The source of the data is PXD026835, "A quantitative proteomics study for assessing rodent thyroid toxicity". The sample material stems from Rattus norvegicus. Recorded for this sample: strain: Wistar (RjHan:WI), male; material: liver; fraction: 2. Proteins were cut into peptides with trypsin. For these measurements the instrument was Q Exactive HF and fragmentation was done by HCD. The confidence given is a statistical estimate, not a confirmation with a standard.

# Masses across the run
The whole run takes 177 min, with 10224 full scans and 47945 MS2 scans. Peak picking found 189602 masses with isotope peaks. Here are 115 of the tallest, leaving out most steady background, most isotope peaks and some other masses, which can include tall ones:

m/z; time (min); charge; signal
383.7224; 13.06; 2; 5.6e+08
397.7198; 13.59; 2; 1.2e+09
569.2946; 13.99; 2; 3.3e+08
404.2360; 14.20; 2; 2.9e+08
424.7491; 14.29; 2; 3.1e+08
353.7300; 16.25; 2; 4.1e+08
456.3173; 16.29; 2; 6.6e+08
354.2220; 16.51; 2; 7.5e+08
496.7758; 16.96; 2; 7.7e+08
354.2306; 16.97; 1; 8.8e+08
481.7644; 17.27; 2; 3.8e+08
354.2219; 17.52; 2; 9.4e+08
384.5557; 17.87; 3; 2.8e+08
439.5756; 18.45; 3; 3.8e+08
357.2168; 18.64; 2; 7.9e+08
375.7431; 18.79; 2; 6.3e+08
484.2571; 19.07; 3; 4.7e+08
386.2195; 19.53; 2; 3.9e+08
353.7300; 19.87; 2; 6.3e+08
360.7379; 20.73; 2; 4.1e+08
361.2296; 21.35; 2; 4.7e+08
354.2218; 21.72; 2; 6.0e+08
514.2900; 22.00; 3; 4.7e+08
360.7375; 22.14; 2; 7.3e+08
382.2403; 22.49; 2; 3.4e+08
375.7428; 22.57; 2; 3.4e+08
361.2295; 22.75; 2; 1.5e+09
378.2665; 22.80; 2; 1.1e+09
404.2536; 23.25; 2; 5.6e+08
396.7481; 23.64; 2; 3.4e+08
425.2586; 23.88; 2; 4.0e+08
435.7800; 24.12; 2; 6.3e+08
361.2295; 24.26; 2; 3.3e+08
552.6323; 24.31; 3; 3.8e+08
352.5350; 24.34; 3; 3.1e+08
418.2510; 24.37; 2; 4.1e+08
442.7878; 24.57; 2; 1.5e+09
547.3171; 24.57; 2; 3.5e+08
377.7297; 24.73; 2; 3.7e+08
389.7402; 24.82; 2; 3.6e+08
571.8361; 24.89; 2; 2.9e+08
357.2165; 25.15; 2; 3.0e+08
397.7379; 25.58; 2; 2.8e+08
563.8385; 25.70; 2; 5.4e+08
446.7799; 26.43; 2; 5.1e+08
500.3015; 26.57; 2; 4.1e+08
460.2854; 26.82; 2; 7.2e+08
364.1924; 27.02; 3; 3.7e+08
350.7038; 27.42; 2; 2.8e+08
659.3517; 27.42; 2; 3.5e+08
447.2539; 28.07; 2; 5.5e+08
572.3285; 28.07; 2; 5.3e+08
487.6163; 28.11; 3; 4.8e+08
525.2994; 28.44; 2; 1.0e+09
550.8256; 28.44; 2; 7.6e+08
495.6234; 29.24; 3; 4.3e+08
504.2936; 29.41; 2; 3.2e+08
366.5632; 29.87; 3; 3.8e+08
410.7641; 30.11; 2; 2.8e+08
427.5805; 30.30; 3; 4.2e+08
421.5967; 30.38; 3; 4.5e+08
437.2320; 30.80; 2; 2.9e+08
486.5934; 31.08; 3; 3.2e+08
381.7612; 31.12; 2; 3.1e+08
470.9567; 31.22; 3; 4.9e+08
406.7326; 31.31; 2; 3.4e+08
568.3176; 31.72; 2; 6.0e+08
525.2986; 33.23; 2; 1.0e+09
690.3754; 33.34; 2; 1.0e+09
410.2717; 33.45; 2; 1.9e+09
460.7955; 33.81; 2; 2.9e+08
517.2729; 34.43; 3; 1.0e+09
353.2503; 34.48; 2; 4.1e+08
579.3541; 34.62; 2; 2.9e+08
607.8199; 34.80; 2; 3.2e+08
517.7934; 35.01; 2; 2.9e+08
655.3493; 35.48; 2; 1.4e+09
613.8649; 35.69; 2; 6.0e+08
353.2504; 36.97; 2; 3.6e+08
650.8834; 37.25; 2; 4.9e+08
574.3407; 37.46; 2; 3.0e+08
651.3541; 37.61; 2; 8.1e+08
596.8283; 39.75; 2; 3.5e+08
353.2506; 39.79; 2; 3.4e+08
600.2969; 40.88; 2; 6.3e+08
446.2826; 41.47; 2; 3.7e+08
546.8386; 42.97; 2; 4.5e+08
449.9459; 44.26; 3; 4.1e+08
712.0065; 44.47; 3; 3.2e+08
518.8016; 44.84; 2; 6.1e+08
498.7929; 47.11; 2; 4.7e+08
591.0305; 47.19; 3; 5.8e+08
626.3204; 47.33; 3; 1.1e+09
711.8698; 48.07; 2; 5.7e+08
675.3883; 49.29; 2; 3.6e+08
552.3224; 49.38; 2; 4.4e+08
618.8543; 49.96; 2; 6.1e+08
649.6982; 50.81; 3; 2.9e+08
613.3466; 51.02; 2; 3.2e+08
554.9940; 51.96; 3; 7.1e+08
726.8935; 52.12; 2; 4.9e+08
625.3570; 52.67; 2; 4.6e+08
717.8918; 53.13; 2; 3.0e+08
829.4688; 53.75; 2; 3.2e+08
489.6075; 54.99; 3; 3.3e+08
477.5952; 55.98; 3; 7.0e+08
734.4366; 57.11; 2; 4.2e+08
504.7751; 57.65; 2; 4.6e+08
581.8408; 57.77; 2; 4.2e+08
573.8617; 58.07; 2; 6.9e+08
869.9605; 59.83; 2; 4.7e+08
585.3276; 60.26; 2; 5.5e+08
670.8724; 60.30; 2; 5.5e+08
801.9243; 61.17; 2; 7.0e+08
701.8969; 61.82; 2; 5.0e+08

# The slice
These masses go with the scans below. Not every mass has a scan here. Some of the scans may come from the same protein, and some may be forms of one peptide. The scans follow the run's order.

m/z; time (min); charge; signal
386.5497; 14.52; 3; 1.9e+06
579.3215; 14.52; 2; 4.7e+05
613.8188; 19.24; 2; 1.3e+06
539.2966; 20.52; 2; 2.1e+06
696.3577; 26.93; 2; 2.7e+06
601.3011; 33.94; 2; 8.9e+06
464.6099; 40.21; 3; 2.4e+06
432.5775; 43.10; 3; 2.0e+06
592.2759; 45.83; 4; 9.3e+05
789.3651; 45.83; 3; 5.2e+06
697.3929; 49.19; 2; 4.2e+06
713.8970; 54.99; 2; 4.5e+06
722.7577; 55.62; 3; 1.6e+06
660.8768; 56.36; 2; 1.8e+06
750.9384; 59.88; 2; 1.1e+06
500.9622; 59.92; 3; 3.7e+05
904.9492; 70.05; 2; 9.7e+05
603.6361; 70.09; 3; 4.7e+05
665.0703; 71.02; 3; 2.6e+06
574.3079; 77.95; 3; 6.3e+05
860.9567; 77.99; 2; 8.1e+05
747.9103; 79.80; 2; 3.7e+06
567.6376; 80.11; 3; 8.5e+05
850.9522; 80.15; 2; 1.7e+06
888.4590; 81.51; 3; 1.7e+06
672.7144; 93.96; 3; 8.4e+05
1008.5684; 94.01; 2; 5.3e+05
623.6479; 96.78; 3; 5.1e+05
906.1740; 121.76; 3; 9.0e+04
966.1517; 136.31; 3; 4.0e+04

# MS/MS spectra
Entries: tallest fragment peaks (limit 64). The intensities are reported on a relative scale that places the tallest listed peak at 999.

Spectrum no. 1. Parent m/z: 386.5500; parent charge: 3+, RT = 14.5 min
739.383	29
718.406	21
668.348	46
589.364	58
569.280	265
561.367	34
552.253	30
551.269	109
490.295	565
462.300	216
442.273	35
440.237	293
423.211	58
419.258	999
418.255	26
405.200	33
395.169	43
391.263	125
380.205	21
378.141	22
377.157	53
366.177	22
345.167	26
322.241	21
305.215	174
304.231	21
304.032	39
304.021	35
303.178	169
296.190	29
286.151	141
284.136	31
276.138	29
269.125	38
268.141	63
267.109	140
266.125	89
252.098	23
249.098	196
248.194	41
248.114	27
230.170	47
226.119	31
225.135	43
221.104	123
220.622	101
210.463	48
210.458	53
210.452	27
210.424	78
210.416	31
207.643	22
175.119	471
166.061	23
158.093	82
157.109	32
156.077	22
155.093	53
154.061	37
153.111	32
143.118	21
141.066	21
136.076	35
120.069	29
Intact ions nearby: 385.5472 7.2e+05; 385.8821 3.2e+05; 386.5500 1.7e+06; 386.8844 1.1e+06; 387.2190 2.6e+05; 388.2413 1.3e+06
Best candidate: (+304.21)-NAVEHQR
Conf.: 0.99
Labelled peaks: 157.109 -> y1-H2O, 158.093 -> y1-NH3, 175.119 -> y1, 220.622 -> y3^2+, 249.098 -> int EH-H2O, 266.125 -> int HQ, 267.109 -> int EH, 276.138 -> y4-H2O^2+, 286.151 -> y2-NH3, 303.178 -> y2, 305.215 -> intact tag, 366.177 -> int VEH, 377.157 -> int EHQ-H2O, 391.263 -> a1, 395.169 -> int EHQ, 419.258 -> b1, 423.211 -> y3-NH3, 440.237 -> y3, 462.300 -> a2, 490.295 -> b2, 551.269 -> y4-H2O, 552.253 -> y4-NH3, 561.367 -> a3, 569.280 -> y4, 589.364 -> b3, 668.348 -> y5, 718.406 -> b4, 739.383 -> y6

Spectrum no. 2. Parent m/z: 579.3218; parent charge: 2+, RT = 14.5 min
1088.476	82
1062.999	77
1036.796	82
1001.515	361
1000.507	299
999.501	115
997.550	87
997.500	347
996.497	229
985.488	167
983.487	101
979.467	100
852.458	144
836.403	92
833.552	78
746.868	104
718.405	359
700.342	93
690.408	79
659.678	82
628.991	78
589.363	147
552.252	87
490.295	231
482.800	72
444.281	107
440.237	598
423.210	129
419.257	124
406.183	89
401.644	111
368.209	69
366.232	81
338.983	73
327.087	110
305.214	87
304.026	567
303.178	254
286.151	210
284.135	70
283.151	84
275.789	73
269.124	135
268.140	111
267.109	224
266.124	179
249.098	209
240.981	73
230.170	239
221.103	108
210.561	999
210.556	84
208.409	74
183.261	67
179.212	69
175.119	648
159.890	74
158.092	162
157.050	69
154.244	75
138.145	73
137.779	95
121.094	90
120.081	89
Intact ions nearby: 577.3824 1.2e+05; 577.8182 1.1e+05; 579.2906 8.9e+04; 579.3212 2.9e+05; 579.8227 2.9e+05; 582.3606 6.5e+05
The same neutral mass as scan 1, at another charge and at about the same time. Recurring here: that scan's b1, b2, b3, b4, y1, y2 and y3.
Best candidate: (+304.21)-NAVEHQR
Conf.: 0.99
Labelled peaks: 158.092 -> y1-NH3, 175.119 -> y1, 286.151 -> y2-NH3, 303.178 -> y2, 305.214 -> intact tag, 419.257 -> b1, 423.210 -> y3-NH3, 440.237 -> y3, 490.295 -> b2, 552.252 -> y4-NH3, 589.363 -> b3, 690.408 -> a4, 718.405 -> b4

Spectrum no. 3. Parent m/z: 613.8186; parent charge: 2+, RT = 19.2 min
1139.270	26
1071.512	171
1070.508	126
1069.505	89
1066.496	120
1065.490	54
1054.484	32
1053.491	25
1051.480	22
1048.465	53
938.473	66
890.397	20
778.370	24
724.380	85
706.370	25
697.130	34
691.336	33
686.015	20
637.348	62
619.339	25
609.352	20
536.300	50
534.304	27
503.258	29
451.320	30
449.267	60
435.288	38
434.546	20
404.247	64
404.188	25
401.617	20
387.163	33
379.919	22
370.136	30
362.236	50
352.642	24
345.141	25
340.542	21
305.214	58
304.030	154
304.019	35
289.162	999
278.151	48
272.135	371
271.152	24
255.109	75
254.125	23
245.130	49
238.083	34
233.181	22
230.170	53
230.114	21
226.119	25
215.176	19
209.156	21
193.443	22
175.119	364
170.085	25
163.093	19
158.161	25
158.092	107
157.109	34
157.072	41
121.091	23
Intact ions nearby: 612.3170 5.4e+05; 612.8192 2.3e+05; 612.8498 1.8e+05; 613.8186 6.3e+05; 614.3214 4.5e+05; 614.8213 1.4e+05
Best candidate: (+304.21)-GSSTSVDNR
Conf.: 0.99
Labelled peaks: 157.109 -> y1-H2O, 158.092 -> y1-NH3, 175.119 -> y1, 271.152 -> y2-H2O, 272.135 -> y2-NH3, 289.162 -> y2, 305.214 -> intact tag, 362.236 -> b1, 387.163 -> y3-NH3, 404.188 -> y3, 449.267 -> b2, 503.258 -> y4, 536.300 -> b3, 609.352 -> a4, 619.339 -> b4-H2O, 637.348 -> b4, 691.336 -> y6, 706.370 -> b5-H2O, 724.380 -> b5, 778.370 -> y7, 938.473 -> b7

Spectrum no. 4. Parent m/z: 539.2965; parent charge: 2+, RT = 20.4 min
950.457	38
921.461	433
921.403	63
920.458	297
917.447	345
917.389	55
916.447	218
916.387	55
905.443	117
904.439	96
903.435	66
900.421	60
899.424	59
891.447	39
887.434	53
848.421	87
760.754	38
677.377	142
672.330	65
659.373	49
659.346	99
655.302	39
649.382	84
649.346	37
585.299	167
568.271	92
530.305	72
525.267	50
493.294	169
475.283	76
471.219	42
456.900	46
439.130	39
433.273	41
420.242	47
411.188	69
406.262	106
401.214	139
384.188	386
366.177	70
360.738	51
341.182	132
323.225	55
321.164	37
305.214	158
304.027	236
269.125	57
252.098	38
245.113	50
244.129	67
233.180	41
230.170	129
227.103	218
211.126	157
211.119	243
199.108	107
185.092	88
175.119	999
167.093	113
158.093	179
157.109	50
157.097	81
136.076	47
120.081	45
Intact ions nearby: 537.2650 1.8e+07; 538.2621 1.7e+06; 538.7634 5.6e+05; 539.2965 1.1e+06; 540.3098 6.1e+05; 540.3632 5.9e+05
Best candidate: (+304.21)-TSPSPER
Conf.: 0.90
Labelled peaks: 157.109 -> y1-H2O, 158.093 -> y1-NH3, 175.119 -> y1, 305.214 -> intact tag, 384.188 -> y3-NH3, 401.214 -> y3, 406.262 -> b1, 411.188 -> int PSPE, 471.219 -> y4-NH3, 475.283 -> b2-H2O, 493.294 -> b2, 568.271 -> y5-NH3, 585.299 -> y5, 649.382 -> a4, 655.302 -> y6-NH3, 659.373 -> b4-H2O, 672.330 -> y6, 677.377 -> b4

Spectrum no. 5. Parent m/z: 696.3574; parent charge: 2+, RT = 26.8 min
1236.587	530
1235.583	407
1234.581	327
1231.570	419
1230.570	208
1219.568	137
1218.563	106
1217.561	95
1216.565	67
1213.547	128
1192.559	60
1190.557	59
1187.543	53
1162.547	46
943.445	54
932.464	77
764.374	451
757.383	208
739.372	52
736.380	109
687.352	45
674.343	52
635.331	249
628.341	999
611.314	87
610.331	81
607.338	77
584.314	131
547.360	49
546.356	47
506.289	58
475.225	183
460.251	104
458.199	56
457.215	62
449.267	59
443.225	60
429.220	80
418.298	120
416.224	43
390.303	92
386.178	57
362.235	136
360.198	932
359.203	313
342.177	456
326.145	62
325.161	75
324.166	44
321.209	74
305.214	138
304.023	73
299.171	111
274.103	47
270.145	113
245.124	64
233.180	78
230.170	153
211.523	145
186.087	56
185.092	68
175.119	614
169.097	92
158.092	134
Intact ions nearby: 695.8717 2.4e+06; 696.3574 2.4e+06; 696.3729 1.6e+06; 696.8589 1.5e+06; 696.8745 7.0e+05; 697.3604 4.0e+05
Best candidate: (+304.21)-GSGEEPATPSR
Conf.: 0.99
Labelled peaks: 158.092 -> y1-NH3, 169.097 -> int PA, 175.119 -> y1, 185.092 -> int PS, 245.124 -> y2-NH3, 270.145 -> int PAT, 274.103 -> int SGE, 305.214 -> intact tag, 342.177 -> y3-NH3, 359.203 -> y3, 362.235 -> b1, 443.225 -> y4-NH3, 449.267 -> b2, 460.251 -> y4, 506.289 -> b3, 607.338 -> a4, 610.331 -> y6-H2O, 611.314 -> y6-NH3, 628.341 -> y6, 635.331 -> b4, 687.352 -> parent-H2O^2+, 736.380 -> a5, 739.372 -> y7-H2O, 757.383 -> y7, 764.374 -> b5, 932.464 -> b7, 943.445 -> y9

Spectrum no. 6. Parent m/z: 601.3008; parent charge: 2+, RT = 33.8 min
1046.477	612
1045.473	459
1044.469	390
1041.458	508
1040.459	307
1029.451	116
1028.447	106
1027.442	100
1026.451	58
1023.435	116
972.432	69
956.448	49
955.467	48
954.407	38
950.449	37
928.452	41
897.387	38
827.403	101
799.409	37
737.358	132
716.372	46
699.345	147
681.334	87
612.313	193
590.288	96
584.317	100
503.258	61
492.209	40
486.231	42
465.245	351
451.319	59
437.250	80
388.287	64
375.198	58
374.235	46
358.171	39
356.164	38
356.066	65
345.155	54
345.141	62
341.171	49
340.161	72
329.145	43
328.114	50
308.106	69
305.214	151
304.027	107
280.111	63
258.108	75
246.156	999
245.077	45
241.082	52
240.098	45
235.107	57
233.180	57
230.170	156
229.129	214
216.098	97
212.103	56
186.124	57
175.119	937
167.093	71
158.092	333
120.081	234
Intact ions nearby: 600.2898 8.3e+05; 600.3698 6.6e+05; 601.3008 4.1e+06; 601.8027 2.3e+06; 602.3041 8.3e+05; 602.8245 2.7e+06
Best candidate: (+304.21)-C(+57.02)FSQEAR
Conf.: 0.99
Labelled peaks: 120.081 -> Imm-F, 158.092 -> y1-NH3, 175.119 -> y1, 216.098 -> int SQ, 229.129 -> y2-NH3, 235.107 -> int FS, 240.098 -> int QE-H2O, 246.156 -> y2, 258.108 -> int QE, 305.214 -> intact tag, 329.145 -> int QEA, 345.141 -> int SQE, 358.171 -> y3-NH3, 375.198 -> y3, 437.250 -> a1, 465.245 -> b1, 486.231 -> y4-NH3, 492.209 -> int FSQE, 503.258 -> y4, 584.317 -> a2, 590.288 -> y5, 612.313 -> b2, 681.334 -> b3-H2O, 699.345 -> b3, 737.358 -> y6, 799.409 -> a4, 827.403 -> b4, 928.452 -> a5, 956.448 -> b5

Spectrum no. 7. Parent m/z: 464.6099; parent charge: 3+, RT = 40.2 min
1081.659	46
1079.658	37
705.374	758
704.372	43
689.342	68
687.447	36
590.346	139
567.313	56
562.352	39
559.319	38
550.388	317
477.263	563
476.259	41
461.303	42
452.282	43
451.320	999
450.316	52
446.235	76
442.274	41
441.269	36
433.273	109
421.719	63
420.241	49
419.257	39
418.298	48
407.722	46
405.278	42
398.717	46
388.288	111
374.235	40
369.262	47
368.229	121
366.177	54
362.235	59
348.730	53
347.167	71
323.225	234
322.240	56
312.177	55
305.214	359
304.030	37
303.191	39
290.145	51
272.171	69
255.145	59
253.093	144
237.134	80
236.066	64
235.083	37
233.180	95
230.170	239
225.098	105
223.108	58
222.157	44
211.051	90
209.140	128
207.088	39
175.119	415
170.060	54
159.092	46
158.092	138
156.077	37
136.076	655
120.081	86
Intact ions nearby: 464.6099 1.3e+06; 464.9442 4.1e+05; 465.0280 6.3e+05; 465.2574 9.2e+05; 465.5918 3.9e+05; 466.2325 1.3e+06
Best candidate: (+304.21)-GDIDHVK(+304.21)
Conf.: 0.99
Labelled peaks: 305.214 -> intact tag, 362.235 -> b1, 366.177 -> int IDH, 421.719 -> b5^2+, 451.320 -> y1, 477.263 -> b2, 550.388 -> y2, 562.352 -> a3, 590.346 -> b3, 687.447 -> y3, 705.374 -> b4

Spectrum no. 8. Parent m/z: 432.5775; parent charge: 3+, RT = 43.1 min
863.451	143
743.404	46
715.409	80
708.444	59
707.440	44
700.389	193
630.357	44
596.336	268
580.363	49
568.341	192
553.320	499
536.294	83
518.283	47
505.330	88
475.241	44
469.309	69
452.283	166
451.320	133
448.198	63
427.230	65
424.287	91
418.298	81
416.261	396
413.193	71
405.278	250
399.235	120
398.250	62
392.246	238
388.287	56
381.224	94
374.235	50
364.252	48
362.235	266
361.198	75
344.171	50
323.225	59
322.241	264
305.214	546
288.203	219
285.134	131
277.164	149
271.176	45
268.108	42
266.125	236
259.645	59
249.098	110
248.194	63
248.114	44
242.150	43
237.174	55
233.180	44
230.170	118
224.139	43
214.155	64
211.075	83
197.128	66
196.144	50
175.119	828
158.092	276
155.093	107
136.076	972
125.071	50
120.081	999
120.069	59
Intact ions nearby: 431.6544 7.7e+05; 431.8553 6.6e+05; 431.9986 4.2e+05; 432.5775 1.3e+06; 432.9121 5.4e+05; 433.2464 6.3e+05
Best candidate: (+304.21)-QYFHQLR
Conf.: 0.99
Labelled peaks: 120.081 -> Imm-F, 136.076 -> Imm-Y, 158.092 -> y1-NH3, 175.119 -> y1, 214.155 -> int QL-CO, 242.150 -> int QL, 266.125 -> int HQ, 271.176 -> y2-NH3, 277.164 -> y4^2+, 285.134 -> int FH, 288.203 -> y2, 305.214 -> intact tag, 398.250 -> y3-H2O, 399.235 -> y3-NH3, 405.278 -> a1, 413.193 -> int FHQ, 416.261 -> y3, 448.198 -> int YFH, 536.294 -> y4-NH3, 553.320 -> y4, 568.341 -> a2, 596.336 -> b2, 700.389 -> y5, 715.409 -> a3, 743.404 -> b3, 863.451 -> y6

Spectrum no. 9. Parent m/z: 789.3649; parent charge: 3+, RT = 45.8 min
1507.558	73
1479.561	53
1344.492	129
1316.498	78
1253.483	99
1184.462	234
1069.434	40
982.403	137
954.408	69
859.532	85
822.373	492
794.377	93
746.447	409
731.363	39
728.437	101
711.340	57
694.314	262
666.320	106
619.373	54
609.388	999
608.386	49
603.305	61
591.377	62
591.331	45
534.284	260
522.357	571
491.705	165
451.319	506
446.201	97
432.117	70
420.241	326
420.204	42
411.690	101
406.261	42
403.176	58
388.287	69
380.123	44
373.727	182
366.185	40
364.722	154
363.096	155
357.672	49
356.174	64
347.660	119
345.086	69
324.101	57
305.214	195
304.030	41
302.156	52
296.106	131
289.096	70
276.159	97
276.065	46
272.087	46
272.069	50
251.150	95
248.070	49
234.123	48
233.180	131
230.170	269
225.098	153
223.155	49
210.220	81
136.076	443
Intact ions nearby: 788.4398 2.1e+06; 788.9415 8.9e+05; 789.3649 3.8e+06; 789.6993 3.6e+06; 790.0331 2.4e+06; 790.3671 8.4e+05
Best candidate: (+304.21)-DNC(+57.02)QC(+57.02)SDC(+57.02)YLHSAK(+304.21)
Conf.: 0.99
Labelled peaks: 136.076 -> Imm-Y, 223.155 -> int LH-CO, 225.098 -> int HS, 248.070 -> int C(+57.02)S, 251.150 -> int LH, 276.065 -> int DC(+57.02), 289.096 -> int C(+57.02)Q, 296.106 -> int C(+57.02)Y-CO, 305.214 -> intact tag, 324.101 -> int C(+57.02)Y, 345.086 -> int C(+57.02)SD-H2O, 363.096 -> int C(+57.02)SD, 364.722 -> y4-H2O^2+, 373.727 -> y4^2+, 420.241 -> b1, 451.319 -> y1, 522.357 -> y2, 534.284 -> b2, 591.377 -> y3-H2O, 609.388 -> y3, 666.320 -> a3, 694.314 -> b3, 728.437 -> y4-H2O, 746.447 -> y4, 794.377 -> a4, 822.373 -> b4, 859.532 -> y5, 954.408 -> a5, 982.403 -> b5, 1069.434 -> b6, 1184.462 -> b7, 1316.498 -> a8, 1344.492 -> b8, 1479.561 -> a9, 1507.558 -> b9

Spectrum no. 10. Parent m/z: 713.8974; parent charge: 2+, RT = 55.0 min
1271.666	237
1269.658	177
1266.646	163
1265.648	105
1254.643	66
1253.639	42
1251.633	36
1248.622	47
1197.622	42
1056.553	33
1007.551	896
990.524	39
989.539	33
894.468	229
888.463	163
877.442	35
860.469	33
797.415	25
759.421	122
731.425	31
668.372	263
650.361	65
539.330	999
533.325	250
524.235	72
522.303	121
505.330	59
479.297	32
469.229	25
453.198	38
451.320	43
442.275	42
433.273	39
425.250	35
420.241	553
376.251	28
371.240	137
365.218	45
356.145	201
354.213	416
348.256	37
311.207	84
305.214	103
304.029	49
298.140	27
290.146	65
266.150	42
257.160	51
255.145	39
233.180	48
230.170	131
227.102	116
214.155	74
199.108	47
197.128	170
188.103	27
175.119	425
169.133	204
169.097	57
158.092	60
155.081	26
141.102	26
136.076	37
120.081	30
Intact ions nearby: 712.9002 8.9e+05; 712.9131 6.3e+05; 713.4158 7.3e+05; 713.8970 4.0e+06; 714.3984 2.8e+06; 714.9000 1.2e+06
Best candidate: (+304.21)-DLPEEPAPVR
Conf.: 0.99
Labelled peaks: 141.102 -> int PA-CO, 158.092 -> y1-NH3, 169.097 -> int PA, 169.133 -> int PV-CO, 175.119 -> y1, 197.128 -> int PV, 199.108 -> int PE-CO, 227.102 -> int PE, 257.160 -> y2-NH3, 266.150 -> int PAP, 298.140 -> int EPA, 305.214 -> intact tag, 354.213 -> y3-NH3, 356.145 -> int PEE, 365.218 -> int PAPV, 371.240 -> y3, 420.241 -> b1, 425.250 -> y4-NH3, 442.275 -> y4, 453.198 -> int PEEP, 469.229 -> int LPEE, 505.330 -> a2, 522.303 -> y5-NH3, 524.235 -> int PEEPA, 533.325 -> b2, 539.330 -> y5, 650.361 -> y6-H2O, 668.372 -> y6, 731.425 -> a4, 759.421 -> b4, 797.415 -> y7, 860.469 -> a5, 877.442 -> y8-NH3, 888.463 -> b5, 894.468 -> y8, 989.539 -> y9-H2O, 990.524 -> y9-NH3, 1007.551 -> y9, 1056.553 -> b7

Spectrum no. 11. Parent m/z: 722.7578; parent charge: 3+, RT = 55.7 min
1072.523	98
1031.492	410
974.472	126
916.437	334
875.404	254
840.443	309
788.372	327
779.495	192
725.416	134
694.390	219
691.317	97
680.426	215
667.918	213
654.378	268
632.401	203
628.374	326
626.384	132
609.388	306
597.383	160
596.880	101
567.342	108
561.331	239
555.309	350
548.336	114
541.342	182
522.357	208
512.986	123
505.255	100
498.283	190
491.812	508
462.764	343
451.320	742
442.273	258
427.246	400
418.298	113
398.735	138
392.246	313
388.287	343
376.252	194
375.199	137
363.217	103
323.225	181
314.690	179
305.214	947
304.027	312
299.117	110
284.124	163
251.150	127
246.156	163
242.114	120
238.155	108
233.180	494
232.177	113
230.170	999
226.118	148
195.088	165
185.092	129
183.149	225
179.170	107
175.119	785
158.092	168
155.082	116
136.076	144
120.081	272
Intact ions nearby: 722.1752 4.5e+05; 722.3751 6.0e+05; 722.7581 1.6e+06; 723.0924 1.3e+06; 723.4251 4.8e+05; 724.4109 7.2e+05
Best candidate: (+304.21)-SYVADK(+304.21)DVASAK(+304.21)
Conf.: 0.99
Labelled peaks: 136.076 -> Imm-Y, 305.214 -> intact tag, 392.246 -> b1, 451.320 -> y1, 522.357 -> y2, 555.309 -> b2, 609.388 -> y3, 626.384 -> a3, 654.378 -> b3, 680.426 -> y4, 694.390 -> b7^2+, 725.416 -> b4, 779.495 -> y5, 840.443 -> b5

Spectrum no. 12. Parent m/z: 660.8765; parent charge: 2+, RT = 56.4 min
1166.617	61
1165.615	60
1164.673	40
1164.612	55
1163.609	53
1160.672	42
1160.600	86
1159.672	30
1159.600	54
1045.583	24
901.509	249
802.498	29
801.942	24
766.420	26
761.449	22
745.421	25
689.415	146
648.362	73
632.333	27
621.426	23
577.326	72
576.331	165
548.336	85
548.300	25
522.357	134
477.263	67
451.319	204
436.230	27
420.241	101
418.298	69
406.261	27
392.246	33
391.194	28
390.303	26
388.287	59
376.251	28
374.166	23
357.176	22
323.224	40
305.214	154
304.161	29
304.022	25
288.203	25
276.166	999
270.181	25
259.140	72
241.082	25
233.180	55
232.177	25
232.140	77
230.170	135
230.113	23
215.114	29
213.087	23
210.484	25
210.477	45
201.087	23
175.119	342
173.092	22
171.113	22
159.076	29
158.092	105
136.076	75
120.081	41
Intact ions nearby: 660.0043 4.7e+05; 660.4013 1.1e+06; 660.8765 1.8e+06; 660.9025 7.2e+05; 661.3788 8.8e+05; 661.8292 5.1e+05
Best candidate: (+304.21)-DGVILGADTR
Conf.: 0.99
Labelled peaks: 158.092 -> y1-NH3, 171.113 -> int LG, 175.119 -> y1, 259.140 -> y2-NH3, 270.181 -> int GVI, 276.166 -> y2, 305.214 -> intact tag, 357.176 -> int LGAD, 374.166 -> y3-NH3, 391.194 -> y3, 392.246 -> a1, 420.241 -> b1, 477.263 -> b2, 548.336 -> a3, 576.331 -> b3, 632.333 -> y6, 689.415 -> b4, 745.421 -> y7, 802.498 -> b5, 901.509 -> y9, 1045.583 -> b8

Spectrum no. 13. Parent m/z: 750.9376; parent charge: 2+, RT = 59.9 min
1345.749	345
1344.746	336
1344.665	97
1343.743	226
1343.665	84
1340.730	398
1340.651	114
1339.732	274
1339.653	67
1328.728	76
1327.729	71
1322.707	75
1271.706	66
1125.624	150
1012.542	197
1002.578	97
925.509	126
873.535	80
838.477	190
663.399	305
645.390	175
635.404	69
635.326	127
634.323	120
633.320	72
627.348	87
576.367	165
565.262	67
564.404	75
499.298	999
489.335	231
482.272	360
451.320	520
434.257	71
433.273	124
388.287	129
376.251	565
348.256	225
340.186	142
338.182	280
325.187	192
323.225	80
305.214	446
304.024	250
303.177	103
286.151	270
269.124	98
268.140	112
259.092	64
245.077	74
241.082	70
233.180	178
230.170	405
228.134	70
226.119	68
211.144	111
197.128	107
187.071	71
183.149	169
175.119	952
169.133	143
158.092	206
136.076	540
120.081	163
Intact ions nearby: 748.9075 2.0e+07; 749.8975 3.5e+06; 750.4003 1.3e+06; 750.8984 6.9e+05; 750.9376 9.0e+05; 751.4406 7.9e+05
Best candidate: (+304.21)-ALSSPIEPVQR
Conf.: 0.99
Labelled peaks: 158.092 -> y1-NH3, 169.133 -> int PV-CO, 175.119 -> y1, 183.149 -> int PI-CO, 197.128 -> int PV, 211.144 -> int PI, 228.134 -> int VQ, 286.151 -> y2-NH3, 303.177 -> y2, 305.214 -> intact tag, 325.187 -> int PVQ, 340.186 -> int PIE, 348.256 -> a1, 376.251 -> b1, 482.272 -> y4-NH3, 489.335 -> b2, 499.298 -> y4, 576.367 -> b3, 635.404 -> a4, 645.390 -> b4-H2O, 663.399 -> b4, 838.477 -> y7, 873.535 -> b6, 925.509 -> y8, 1002.578 -> b7, 1012.542 -> y9, 1125.624 -> y10

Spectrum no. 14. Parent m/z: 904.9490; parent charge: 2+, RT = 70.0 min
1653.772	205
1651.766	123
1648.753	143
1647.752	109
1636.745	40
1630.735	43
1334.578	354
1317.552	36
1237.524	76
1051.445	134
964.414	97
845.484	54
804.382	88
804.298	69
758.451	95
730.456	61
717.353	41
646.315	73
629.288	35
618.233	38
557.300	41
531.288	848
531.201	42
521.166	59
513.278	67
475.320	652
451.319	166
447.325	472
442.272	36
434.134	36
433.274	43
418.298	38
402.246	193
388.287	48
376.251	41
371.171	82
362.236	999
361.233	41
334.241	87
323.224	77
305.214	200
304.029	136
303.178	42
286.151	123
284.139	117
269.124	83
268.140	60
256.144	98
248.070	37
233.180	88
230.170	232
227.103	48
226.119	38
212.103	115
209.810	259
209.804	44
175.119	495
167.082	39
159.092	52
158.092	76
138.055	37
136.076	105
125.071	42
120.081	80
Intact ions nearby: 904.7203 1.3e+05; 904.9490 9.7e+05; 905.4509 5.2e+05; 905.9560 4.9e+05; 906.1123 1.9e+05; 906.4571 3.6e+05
Best candidate: (+304.21)-GLPWSC(+57.02)SADEVQR
Conf.: 0.99
Labelled peaks: 158.092 -> y1-NH3, 159.092 -> Imm-W, 175.119 -> y1, 248.070 -> int SC(+57.02), 256.144 -> int PW-CO, 284.139 -> int PW, 286.151 -> y2-NH3, 303.178 -> y2, 305.214 -> intact tag, 334.241 -> a1, 362.236 -> b1, 371.171 -> int PWS, 402.246 -> y3, 434.134 -> int C(+57.02)SAD, 447.325 -> a2, 475.320 -> b2, 513.278 -> y4-H2O, 531.201 -> int PWSC(+57.02), 531.288 -> y4, 618.233 -> int PWSC(+57.02)S, 629.288 -> y5-NH3, 646.315 -> y5, 717.353 -> y6, 730.456 -> a4, 758.451 -> b4, 804.382 -> y7, 845.484 -> b5, 964.414 -> y8, 1051.445 -> y9, 1237.524 -> y10, 1317.552 -> y11-NH3, 1334.578 -> y11

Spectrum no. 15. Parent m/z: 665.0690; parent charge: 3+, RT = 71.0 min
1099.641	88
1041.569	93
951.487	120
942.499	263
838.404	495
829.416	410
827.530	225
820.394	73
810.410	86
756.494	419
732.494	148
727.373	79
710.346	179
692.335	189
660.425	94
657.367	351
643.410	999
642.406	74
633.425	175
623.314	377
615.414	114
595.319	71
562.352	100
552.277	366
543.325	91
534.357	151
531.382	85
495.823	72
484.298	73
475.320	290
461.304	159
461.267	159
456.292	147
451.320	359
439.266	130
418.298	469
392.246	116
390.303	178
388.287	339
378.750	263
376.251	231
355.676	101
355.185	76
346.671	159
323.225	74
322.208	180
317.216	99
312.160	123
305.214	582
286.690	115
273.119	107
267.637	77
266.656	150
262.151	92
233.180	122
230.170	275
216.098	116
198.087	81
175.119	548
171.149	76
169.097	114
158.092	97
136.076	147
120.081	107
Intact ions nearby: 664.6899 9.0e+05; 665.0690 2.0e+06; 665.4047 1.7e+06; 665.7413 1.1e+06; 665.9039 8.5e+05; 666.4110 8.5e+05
Best candidate: (+304.21)-IIELDDK(+304.21)GQVVR
Conf.: 0.90
Labelled peaks: 158.092 -> y1-NH3, 175.119 -> y1, 305.214 -> intact tag, 390.303 -> a1, 418.298 -> b1, 495.823 -> y6^2+, 531.382 -> b2, 660.425 -> b3
Looks chimeric with: (+304.21)-SC(+57.02)ASQLVLGDNSPALR/3 at m/z 664.69, with 456.292 -> y4, 543.325 -> y5, 552.277 -> b2, 623.314 -> b3, 657.367 -> y6, 710.346 -> b4, 829.416 -> y8, 838.404 -> b5, 942.499 -> y9, 951.487 -> b6, 1041.569 -> y10

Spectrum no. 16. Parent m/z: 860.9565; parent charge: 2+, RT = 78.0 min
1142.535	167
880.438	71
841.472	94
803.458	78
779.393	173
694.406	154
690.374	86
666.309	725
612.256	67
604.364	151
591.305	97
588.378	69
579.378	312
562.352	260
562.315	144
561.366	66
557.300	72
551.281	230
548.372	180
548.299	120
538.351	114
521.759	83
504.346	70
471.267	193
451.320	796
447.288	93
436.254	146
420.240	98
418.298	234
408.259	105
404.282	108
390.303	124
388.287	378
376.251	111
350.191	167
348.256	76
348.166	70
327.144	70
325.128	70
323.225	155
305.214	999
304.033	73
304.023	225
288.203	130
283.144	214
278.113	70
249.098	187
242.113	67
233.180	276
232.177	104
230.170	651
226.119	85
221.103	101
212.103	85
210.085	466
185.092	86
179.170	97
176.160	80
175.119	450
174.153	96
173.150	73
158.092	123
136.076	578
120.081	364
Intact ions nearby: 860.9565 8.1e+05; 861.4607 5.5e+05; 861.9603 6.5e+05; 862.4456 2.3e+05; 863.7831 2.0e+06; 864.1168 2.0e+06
Best candidate: (+304.21)-MDDLTFDQK(+304.21)
Conf.: 0.99
Labelled peaks: 120.081 -> Imm-F, 305.214 -> intact tag, 408.259 -> a1, 436.254 -> b1, 451.320 -> y1, 551.281 -> b2, 561.366 -> y2-H2O, 562.352 -> y2-NH3, 579.378 -> y2, 666.309 -> b3, 694.406 -> y3, 779.393 -> b4, 841.472 -> y4, 880.438 -> b5, 1142.535 -> b7

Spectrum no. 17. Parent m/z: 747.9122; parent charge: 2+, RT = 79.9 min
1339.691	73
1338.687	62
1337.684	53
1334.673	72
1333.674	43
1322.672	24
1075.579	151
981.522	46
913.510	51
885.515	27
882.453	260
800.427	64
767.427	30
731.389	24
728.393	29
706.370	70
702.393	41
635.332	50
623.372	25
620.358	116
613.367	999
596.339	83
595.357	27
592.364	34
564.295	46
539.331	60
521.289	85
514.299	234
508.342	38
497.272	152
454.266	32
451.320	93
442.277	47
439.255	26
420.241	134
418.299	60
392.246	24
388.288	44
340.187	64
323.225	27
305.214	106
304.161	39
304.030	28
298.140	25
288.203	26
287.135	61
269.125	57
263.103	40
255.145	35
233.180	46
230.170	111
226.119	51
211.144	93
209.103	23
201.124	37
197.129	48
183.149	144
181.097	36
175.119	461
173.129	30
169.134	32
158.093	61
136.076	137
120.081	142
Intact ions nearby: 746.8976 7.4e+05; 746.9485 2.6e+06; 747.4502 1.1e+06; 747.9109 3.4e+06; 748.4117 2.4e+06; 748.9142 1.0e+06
Best candidate: (+304.21)-DTVFDVPIER
Conf.: 0.99
Labelled peaks: 120.081 -> Imm-F, 158.093 -> y1-NH3, 169.134 -> int VP-CO, 173.129 -> int TV-CO, 175.119 -> y1, 183.149 -> int PI-CO, 197.129 -> int VP, 201.124 -> int TV, 211.144 -> int PI, 263.103 -> int FD, 287.135 -> y2-NH3, 304.161 -> y2, 305.214 -> intact tag, 340.187 -> int PIE, 392.246 -> a1, 420.241 -> b1, 439.255 -> int VPIE, 497.272 -> y4-NH3, 514.299 -> y4, 521.289 -> b2, 592.364 -> a3, 595.357 -> y5-H2O, 596.339 -> y5-NH3, 613.367 -> y5, 620.358 -> b3, 728.393 -> y6, 767.427 -> b4, 882.453 -> b5, 981.522 -> b6, 1075.579 -> y9

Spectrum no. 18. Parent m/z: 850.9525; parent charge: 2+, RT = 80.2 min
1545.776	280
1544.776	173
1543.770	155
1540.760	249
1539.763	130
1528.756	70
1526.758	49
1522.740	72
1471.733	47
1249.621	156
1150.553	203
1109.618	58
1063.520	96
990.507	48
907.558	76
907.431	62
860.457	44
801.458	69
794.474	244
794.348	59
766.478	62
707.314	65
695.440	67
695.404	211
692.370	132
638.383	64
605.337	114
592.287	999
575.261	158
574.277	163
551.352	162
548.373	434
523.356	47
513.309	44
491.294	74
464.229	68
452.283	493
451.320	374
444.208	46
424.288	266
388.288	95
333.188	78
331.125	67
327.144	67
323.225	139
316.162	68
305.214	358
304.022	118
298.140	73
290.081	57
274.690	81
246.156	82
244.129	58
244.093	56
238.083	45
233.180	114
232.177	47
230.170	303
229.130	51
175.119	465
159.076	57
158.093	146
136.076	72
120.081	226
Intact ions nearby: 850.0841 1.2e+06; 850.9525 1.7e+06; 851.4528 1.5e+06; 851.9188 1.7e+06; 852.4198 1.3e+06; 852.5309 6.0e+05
Best candidate: (+304.21)-FVSGVLSDQMSAR
Conf.: 0.99
Labelled peaks: 120.081 -> Imm-F, 158.093 -> y1-NH3, 159.076 -> int SA, 175.119 -> y1, 229.130 -> y2-NH3, 244.093 -> int DQ, 244.129 -> int VSG, 246.156 -> y2, 305.214 -> intact tag, 316.162 -> y3-NH3, 331.125 -> int SDQ, 333.188 -> y3, 424.288 -> a1, 444.208 -> int LSDQ, 452.283 -> b1, 464.229 -> y4, 523.356 -> a2, 551.352 -> b2, 574.277 -> y5-H2O, 575.261 -> y5-NH3, 592.287 -> y5, 638.383 -> b3, 695.404 -> b4, 707.314 -> y6, 766.478 -> a5, 794.348 -> y7, 794.474 -> b5, 907.431 -> y8, 907.558 -> b6, 1063.520 -> y10, 1109.618 -> b8, 1150.553 -> y11, 1249.621 -> y12

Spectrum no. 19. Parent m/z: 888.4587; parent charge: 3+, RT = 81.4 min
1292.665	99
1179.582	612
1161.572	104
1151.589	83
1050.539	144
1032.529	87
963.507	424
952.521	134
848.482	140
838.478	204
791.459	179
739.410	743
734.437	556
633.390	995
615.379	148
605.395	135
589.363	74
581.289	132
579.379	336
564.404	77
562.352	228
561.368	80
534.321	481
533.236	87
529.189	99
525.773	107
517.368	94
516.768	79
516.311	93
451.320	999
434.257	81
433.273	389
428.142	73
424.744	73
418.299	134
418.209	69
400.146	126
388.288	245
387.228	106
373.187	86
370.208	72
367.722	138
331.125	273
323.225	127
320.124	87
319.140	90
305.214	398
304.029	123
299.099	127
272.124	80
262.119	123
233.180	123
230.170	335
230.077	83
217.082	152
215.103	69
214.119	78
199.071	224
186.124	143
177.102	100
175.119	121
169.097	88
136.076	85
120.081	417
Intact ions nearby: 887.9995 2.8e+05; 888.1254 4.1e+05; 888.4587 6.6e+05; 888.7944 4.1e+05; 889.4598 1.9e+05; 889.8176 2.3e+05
Best candidate: (+304.21)-QTVTGGDSEIVDGFNVC(+57.02)QK(+304.21) picked at isotope +1
Conf.: 0.99
Labelled peaks: 120.081 -> Imm-F, 186.124 -> int NV-CO, 199.071 -> int SE-H2O, 214.119 -> int NV, 215.103 -> int VD, 217.082 -> int SE, 230.077 -> int GGD, 262.119 -> int FN, 272.124 -> int VDG, 305.214 -> intact tag, 319.140 -> int GFN, 320.124 -> int DGF, 331.125 -> int TGGD, 370.208 -> y3^2+, 418.209 -> int GFNV, 433.273 -> b1, 451.320 -> y1, 516.311 -> b2-H2O, 534.321 -> b2, 561.368 -> y2-H2O, 562.352 -> y2-NH3, 579.379 -> y2, 605.395 -> a3, 615.379 -> b3-H2O, 633.390 -> b3, 734.437 -> b4, 739.410 -> y3, 791.459 -> b5, 838.478 -> y4, 848.482 -> b6, 952.521 -> y5, 963.507 -> b7, 1032.529 -> b8-H2O, 1050.539 -> b8, 1151.589 -> a9, 1161.572 -> b9-H2O, 1179.582 -> b9, 1292.665 -> b10

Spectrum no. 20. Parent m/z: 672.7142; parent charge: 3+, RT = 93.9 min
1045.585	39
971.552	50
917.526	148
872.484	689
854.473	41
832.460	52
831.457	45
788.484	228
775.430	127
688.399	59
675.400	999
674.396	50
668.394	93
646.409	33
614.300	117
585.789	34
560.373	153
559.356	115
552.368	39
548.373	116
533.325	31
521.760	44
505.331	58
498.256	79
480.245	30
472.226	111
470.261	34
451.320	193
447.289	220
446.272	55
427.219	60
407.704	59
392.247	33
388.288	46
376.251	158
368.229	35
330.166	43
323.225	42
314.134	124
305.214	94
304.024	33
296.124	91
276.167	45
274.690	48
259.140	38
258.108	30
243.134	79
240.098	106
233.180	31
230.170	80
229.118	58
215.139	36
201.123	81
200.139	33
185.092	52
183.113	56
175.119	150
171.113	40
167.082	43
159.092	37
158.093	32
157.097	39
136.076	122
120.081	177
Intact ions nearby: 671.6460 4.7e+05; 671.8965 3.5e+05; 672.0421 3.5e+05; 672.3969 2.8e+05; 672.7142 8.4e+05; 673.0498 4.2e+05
Best candidate: (+304.21)-AALDLEQVPSELAVTR
Conf.: 0.99
Labelled peaks: 157.097 -> int PS-CO, 158.093 -> y1-NH3, 167.082 -> int PS-H2O, 171.113 -> int AV, 175.119 -> y1, 183.113 -> int VT-H2O, 185.092 -> int PS, 201.123 -> int VT, 215.139 -> int LE-CO, 229.118 -> int LD, 240.098 -> int EQ-H2O, 243.134 -> int LE, 258.108 -> int EQ, 259.140 -> y2-NH3, 276.167 -> y2, 296.124 -> int PSE-H2O, 305.214 -> intact tag, 314.134 -> int PSE, 330.166 -> int SEL, 376.251 -> b1, 427.219 -> int PSEL, 446.272 -> y4, 447.289 -> b2, 470.261 -> int LEQV, 498.256 -> int PSELA, 559.356 -> y5, 560.373 -> b3, 675.400 -> b4, 688.399 -> y6, 775.430 -> y7, 788.484 -> b5, 854.473 -> y8-H2O, 872.484 -> y8, 917.526 -> b6, 971.552 -> y9, 1045.585 -> b7

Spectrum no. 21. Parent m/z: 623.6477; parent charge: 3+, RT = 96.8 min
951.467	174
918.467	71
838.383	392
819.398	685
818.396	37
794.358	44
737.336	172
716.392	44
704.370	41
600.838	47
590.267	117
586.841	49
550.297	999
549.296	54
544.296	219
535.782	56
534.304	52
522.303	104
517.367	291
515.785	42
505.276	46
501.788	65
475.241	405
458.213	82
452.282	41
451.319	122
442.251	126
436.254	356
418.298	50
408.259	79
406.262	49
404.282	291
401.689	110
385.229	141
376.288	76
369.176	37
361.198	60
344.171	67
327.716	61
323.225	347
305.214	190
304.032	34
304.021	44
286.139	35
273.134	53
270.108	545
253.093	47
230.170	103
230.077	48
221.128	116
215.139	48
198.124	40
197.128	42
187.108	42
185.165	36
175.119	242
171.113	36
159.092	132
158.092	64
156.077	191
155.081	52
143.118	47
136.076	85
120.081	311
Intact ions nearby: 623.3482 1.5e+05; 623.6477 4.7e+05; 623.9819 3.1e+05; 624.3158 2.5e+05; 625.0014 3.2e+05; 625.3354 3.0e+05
Best candidate: (+304.21)-MNPGDVITFDNWR
Conf.: 0.99
Labelled peaks: 120.081 -> Imm-F, 155.081 -> int PG, 158.092 -> y1-NH3, 159.092 -> Imm-W, 175.119 -> y1, 197.128 -> int IT-H2O, 215.139 -> int IT, 230.077 -> int DN, 270.108 -> int PGD, 305.214 -> intact tag, 344.171 -> y2-NH3, 361.198 -> y2, 369.176 -> int PGDV, 408.259 -> a1, 436.254 -> b1, 458.213 -> y3-NH3, 475.241 -> y3, 522.303 -> a2, 550.297 -> b2, 590.267 -> y4, 704.370 -> b4, 737.336 -> y5, 819.398 -> b5, 838.383 -> y6, 918.467 -> b6, 951.467 -> y7

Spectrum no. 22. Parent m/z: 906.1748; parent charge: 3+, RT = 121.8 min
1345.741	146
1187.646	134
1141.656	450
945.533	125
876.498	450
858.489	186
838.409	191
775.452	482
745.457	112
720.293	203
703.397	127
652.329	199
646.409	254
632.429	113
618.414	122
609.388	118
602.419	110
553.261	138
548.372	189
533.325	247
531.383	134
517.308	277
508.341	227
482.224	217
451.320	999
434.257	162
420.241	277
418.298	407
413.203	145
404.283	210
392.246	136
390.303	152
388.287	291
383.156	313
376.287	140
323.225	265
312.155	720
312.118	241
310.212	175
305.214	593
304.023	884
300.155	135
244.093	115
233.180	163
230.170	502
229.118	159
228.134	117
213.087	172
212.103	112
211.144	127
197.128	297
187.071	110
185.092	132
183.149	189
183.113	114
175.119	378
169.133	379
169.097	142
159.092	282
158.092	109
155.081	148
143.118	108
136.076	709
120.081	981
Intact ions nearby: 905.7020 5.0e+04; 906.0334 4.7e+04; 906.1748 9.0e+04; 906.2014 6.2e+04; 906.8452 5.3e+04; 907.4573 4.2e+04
Best candidate: (+304.21)-DILETPVDLAGFPVLLSDTAGLR
Conf.: 0.99
Labelled peaks: 120.081 -> Imm-F, 158.092 -> y1-NH3, 175.119 -> y1, 300.155 -> int DLA, 305.214 -> intact tag, 310.212 -> int PVL, 312.155 -> int PVD, 392.246 -> a1, 413.203 -> int TPVD, 420.241 -> b1, 517.308 -> y5, 533.325 -> b2, 618.414 -> a3, 646.409 -> b3, 775.452 -> b4, 858.489 -> b5-H2O, 876.498 -> b5, 945.533 -> y9, 1141.656 -> y11, 1187.646 -> b8, 1345.741 -> y13

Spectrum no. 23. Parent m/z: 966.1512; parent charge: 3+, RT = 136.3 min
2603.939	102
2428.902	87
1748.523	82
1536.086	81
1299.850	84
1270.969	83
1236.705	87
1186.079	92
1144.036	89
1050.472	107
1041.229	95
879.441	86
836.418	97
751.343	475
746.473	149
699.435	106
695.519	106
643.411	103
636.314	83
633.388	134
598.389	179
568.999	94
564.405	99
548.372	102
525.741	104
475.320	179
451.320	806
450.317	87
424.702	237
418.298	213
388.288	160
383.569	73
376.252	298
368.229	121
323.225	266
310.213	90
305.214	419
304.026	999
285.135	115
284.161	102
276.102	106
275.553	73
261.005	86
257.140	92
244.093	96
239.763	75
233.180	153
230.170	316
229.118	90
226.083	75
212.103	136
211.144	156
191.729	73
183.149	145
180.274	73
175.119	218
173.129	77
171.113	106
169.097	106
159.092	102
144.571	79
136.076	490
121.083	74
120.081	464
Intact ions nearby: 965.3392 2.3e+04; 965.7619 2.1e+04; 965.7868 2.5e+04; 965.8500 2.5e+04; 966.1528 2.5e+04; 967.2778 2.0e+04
Best candidate: unknown

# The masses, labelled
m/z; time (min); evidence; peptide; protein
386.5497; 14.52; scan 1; (+304.21)-NAVEHQR; Ktn1
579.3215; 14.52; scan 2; (+304.21)-NAVEHQR; Ktn1
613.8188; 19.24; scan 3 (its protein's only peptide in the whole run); (+304.21)-GSSTSVDNR; Usp47 (rests on one peptide)
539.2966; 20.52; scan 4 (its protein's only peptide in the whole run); (+304.21)-TSPSPER; Trim14 (rests on one peptide)
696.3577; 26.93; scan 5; (+304.21)-GSGEEPATPSR; Rangap1
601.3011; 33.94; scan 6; (+304.21)-C(+57.02)FSQEAR; Bbox1
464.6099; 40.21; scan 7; (+304.21)-GDIDHVK(+304.21); Lrpprc
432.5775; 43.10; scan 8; (+304.21)-QYFHQLR; Lrpprc
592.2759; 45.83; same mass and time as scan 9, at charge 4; (+304.21)-DNC(+57.02)QC(+57.02)SDC(+57.02)YLHSAK(+304.21); Bbox1
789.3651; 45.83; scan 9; (+304.21)-DNC(+57.02)QC(+57.02)SDC(+57.02)YLHSAK(+304.21); Bbox1
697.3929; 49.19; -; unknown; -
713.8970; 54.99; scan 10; (+304.21)-DLPEEPAPVR; Lrpprc
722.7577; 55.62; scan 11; (+304.21)-SYVADK(+304.21)DVASAK(+304.21); Lrpprc
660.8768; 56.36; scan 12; (+304.21)-DGVILGADTR; Psmb10
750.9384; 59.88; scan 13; (+304.21)-ALSSPIEPVQR; Psmb10
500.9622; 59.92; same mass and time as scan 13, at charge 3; (+304.21)-ALSSPIEPVQR; Psmb10
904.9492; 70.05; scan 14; (+304.21)-GLPWSC(+57.02)SADEVQR; Hnrnph1
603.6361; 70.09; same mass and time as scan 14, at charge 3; (+304.21)-GLPWSC(+57.02)SADEVQR; Hnrnph1
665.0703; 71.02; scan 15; (+304.21)-IIELDDK(+304.21)GQVVR; Bbox1
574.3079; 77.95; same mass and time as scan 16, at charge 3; (+304.21)-MDDLTFDQK(+304.21); Bbox1
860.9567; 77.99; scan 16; (+304.21)-MDDLTFDQK(+304.21); Bbox1
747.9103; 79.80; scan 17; (+304.21)-DTVFDVPIER; Bbox1
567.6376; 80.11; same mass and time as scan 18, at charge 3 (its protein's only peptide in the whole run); (+304.21)-FVSGVLSDQMSAR; Slc37a4 (rests on one peptide)
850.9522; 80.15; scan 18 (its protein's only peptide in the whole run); (+304.21)-FVSGVLSDQMSAR; Slc37a4 (rests on one peptide)
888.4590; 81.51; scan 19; (+304.21)-QTVTGGDSEIVDGFNVC(+57.02)QK(+304.21) picked at isotope +1; Bbox1
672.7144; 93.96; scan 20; (+304.21)-AALDLEQVPSELAVTR; Lrpprc
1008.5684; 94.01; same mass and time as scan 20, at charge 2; (+304.21)-AALDLEQVPSELAVTR; Lrpprc
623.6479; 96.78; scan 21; (+304.21)-MNPGDVITFDNWR; Bbox1
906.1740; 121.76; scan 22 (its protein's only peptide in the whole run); (+304.21)-DILETPVDLAGFPVLLSDTAGLR; Gtpbp3 (rests on one peptide)
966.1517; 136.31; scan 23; unknown; -

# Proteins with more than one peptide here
- Scans 6, 9, 15, 16, 17, 19 and 21: 7 peptides of Gamma-butyrobetaine dioxygenase (Bbox1, Q9QZU7). These scans cover residues 36-49, 64-72, 95-101, 222-240, 277-288, 297-306 and 332-344 of its 387 residues.
- Scans 7, 8, 10, 11 and 20: 5 peptides of Leucine-rich PPR motif-containing protein, mitochondrial (Lrpprc, Q5SGE0). These scans cover residues 67-76, 280-286, 605-611, 1128-1143 and 1325-1336 of its 1392 residues.
- Scans 12 and 13: 2 peptides of Proteasome subunit beta type-10 (Psmb10, Q4KM35). These scans cover residues 49-58 and 227-237 of its 273 residues.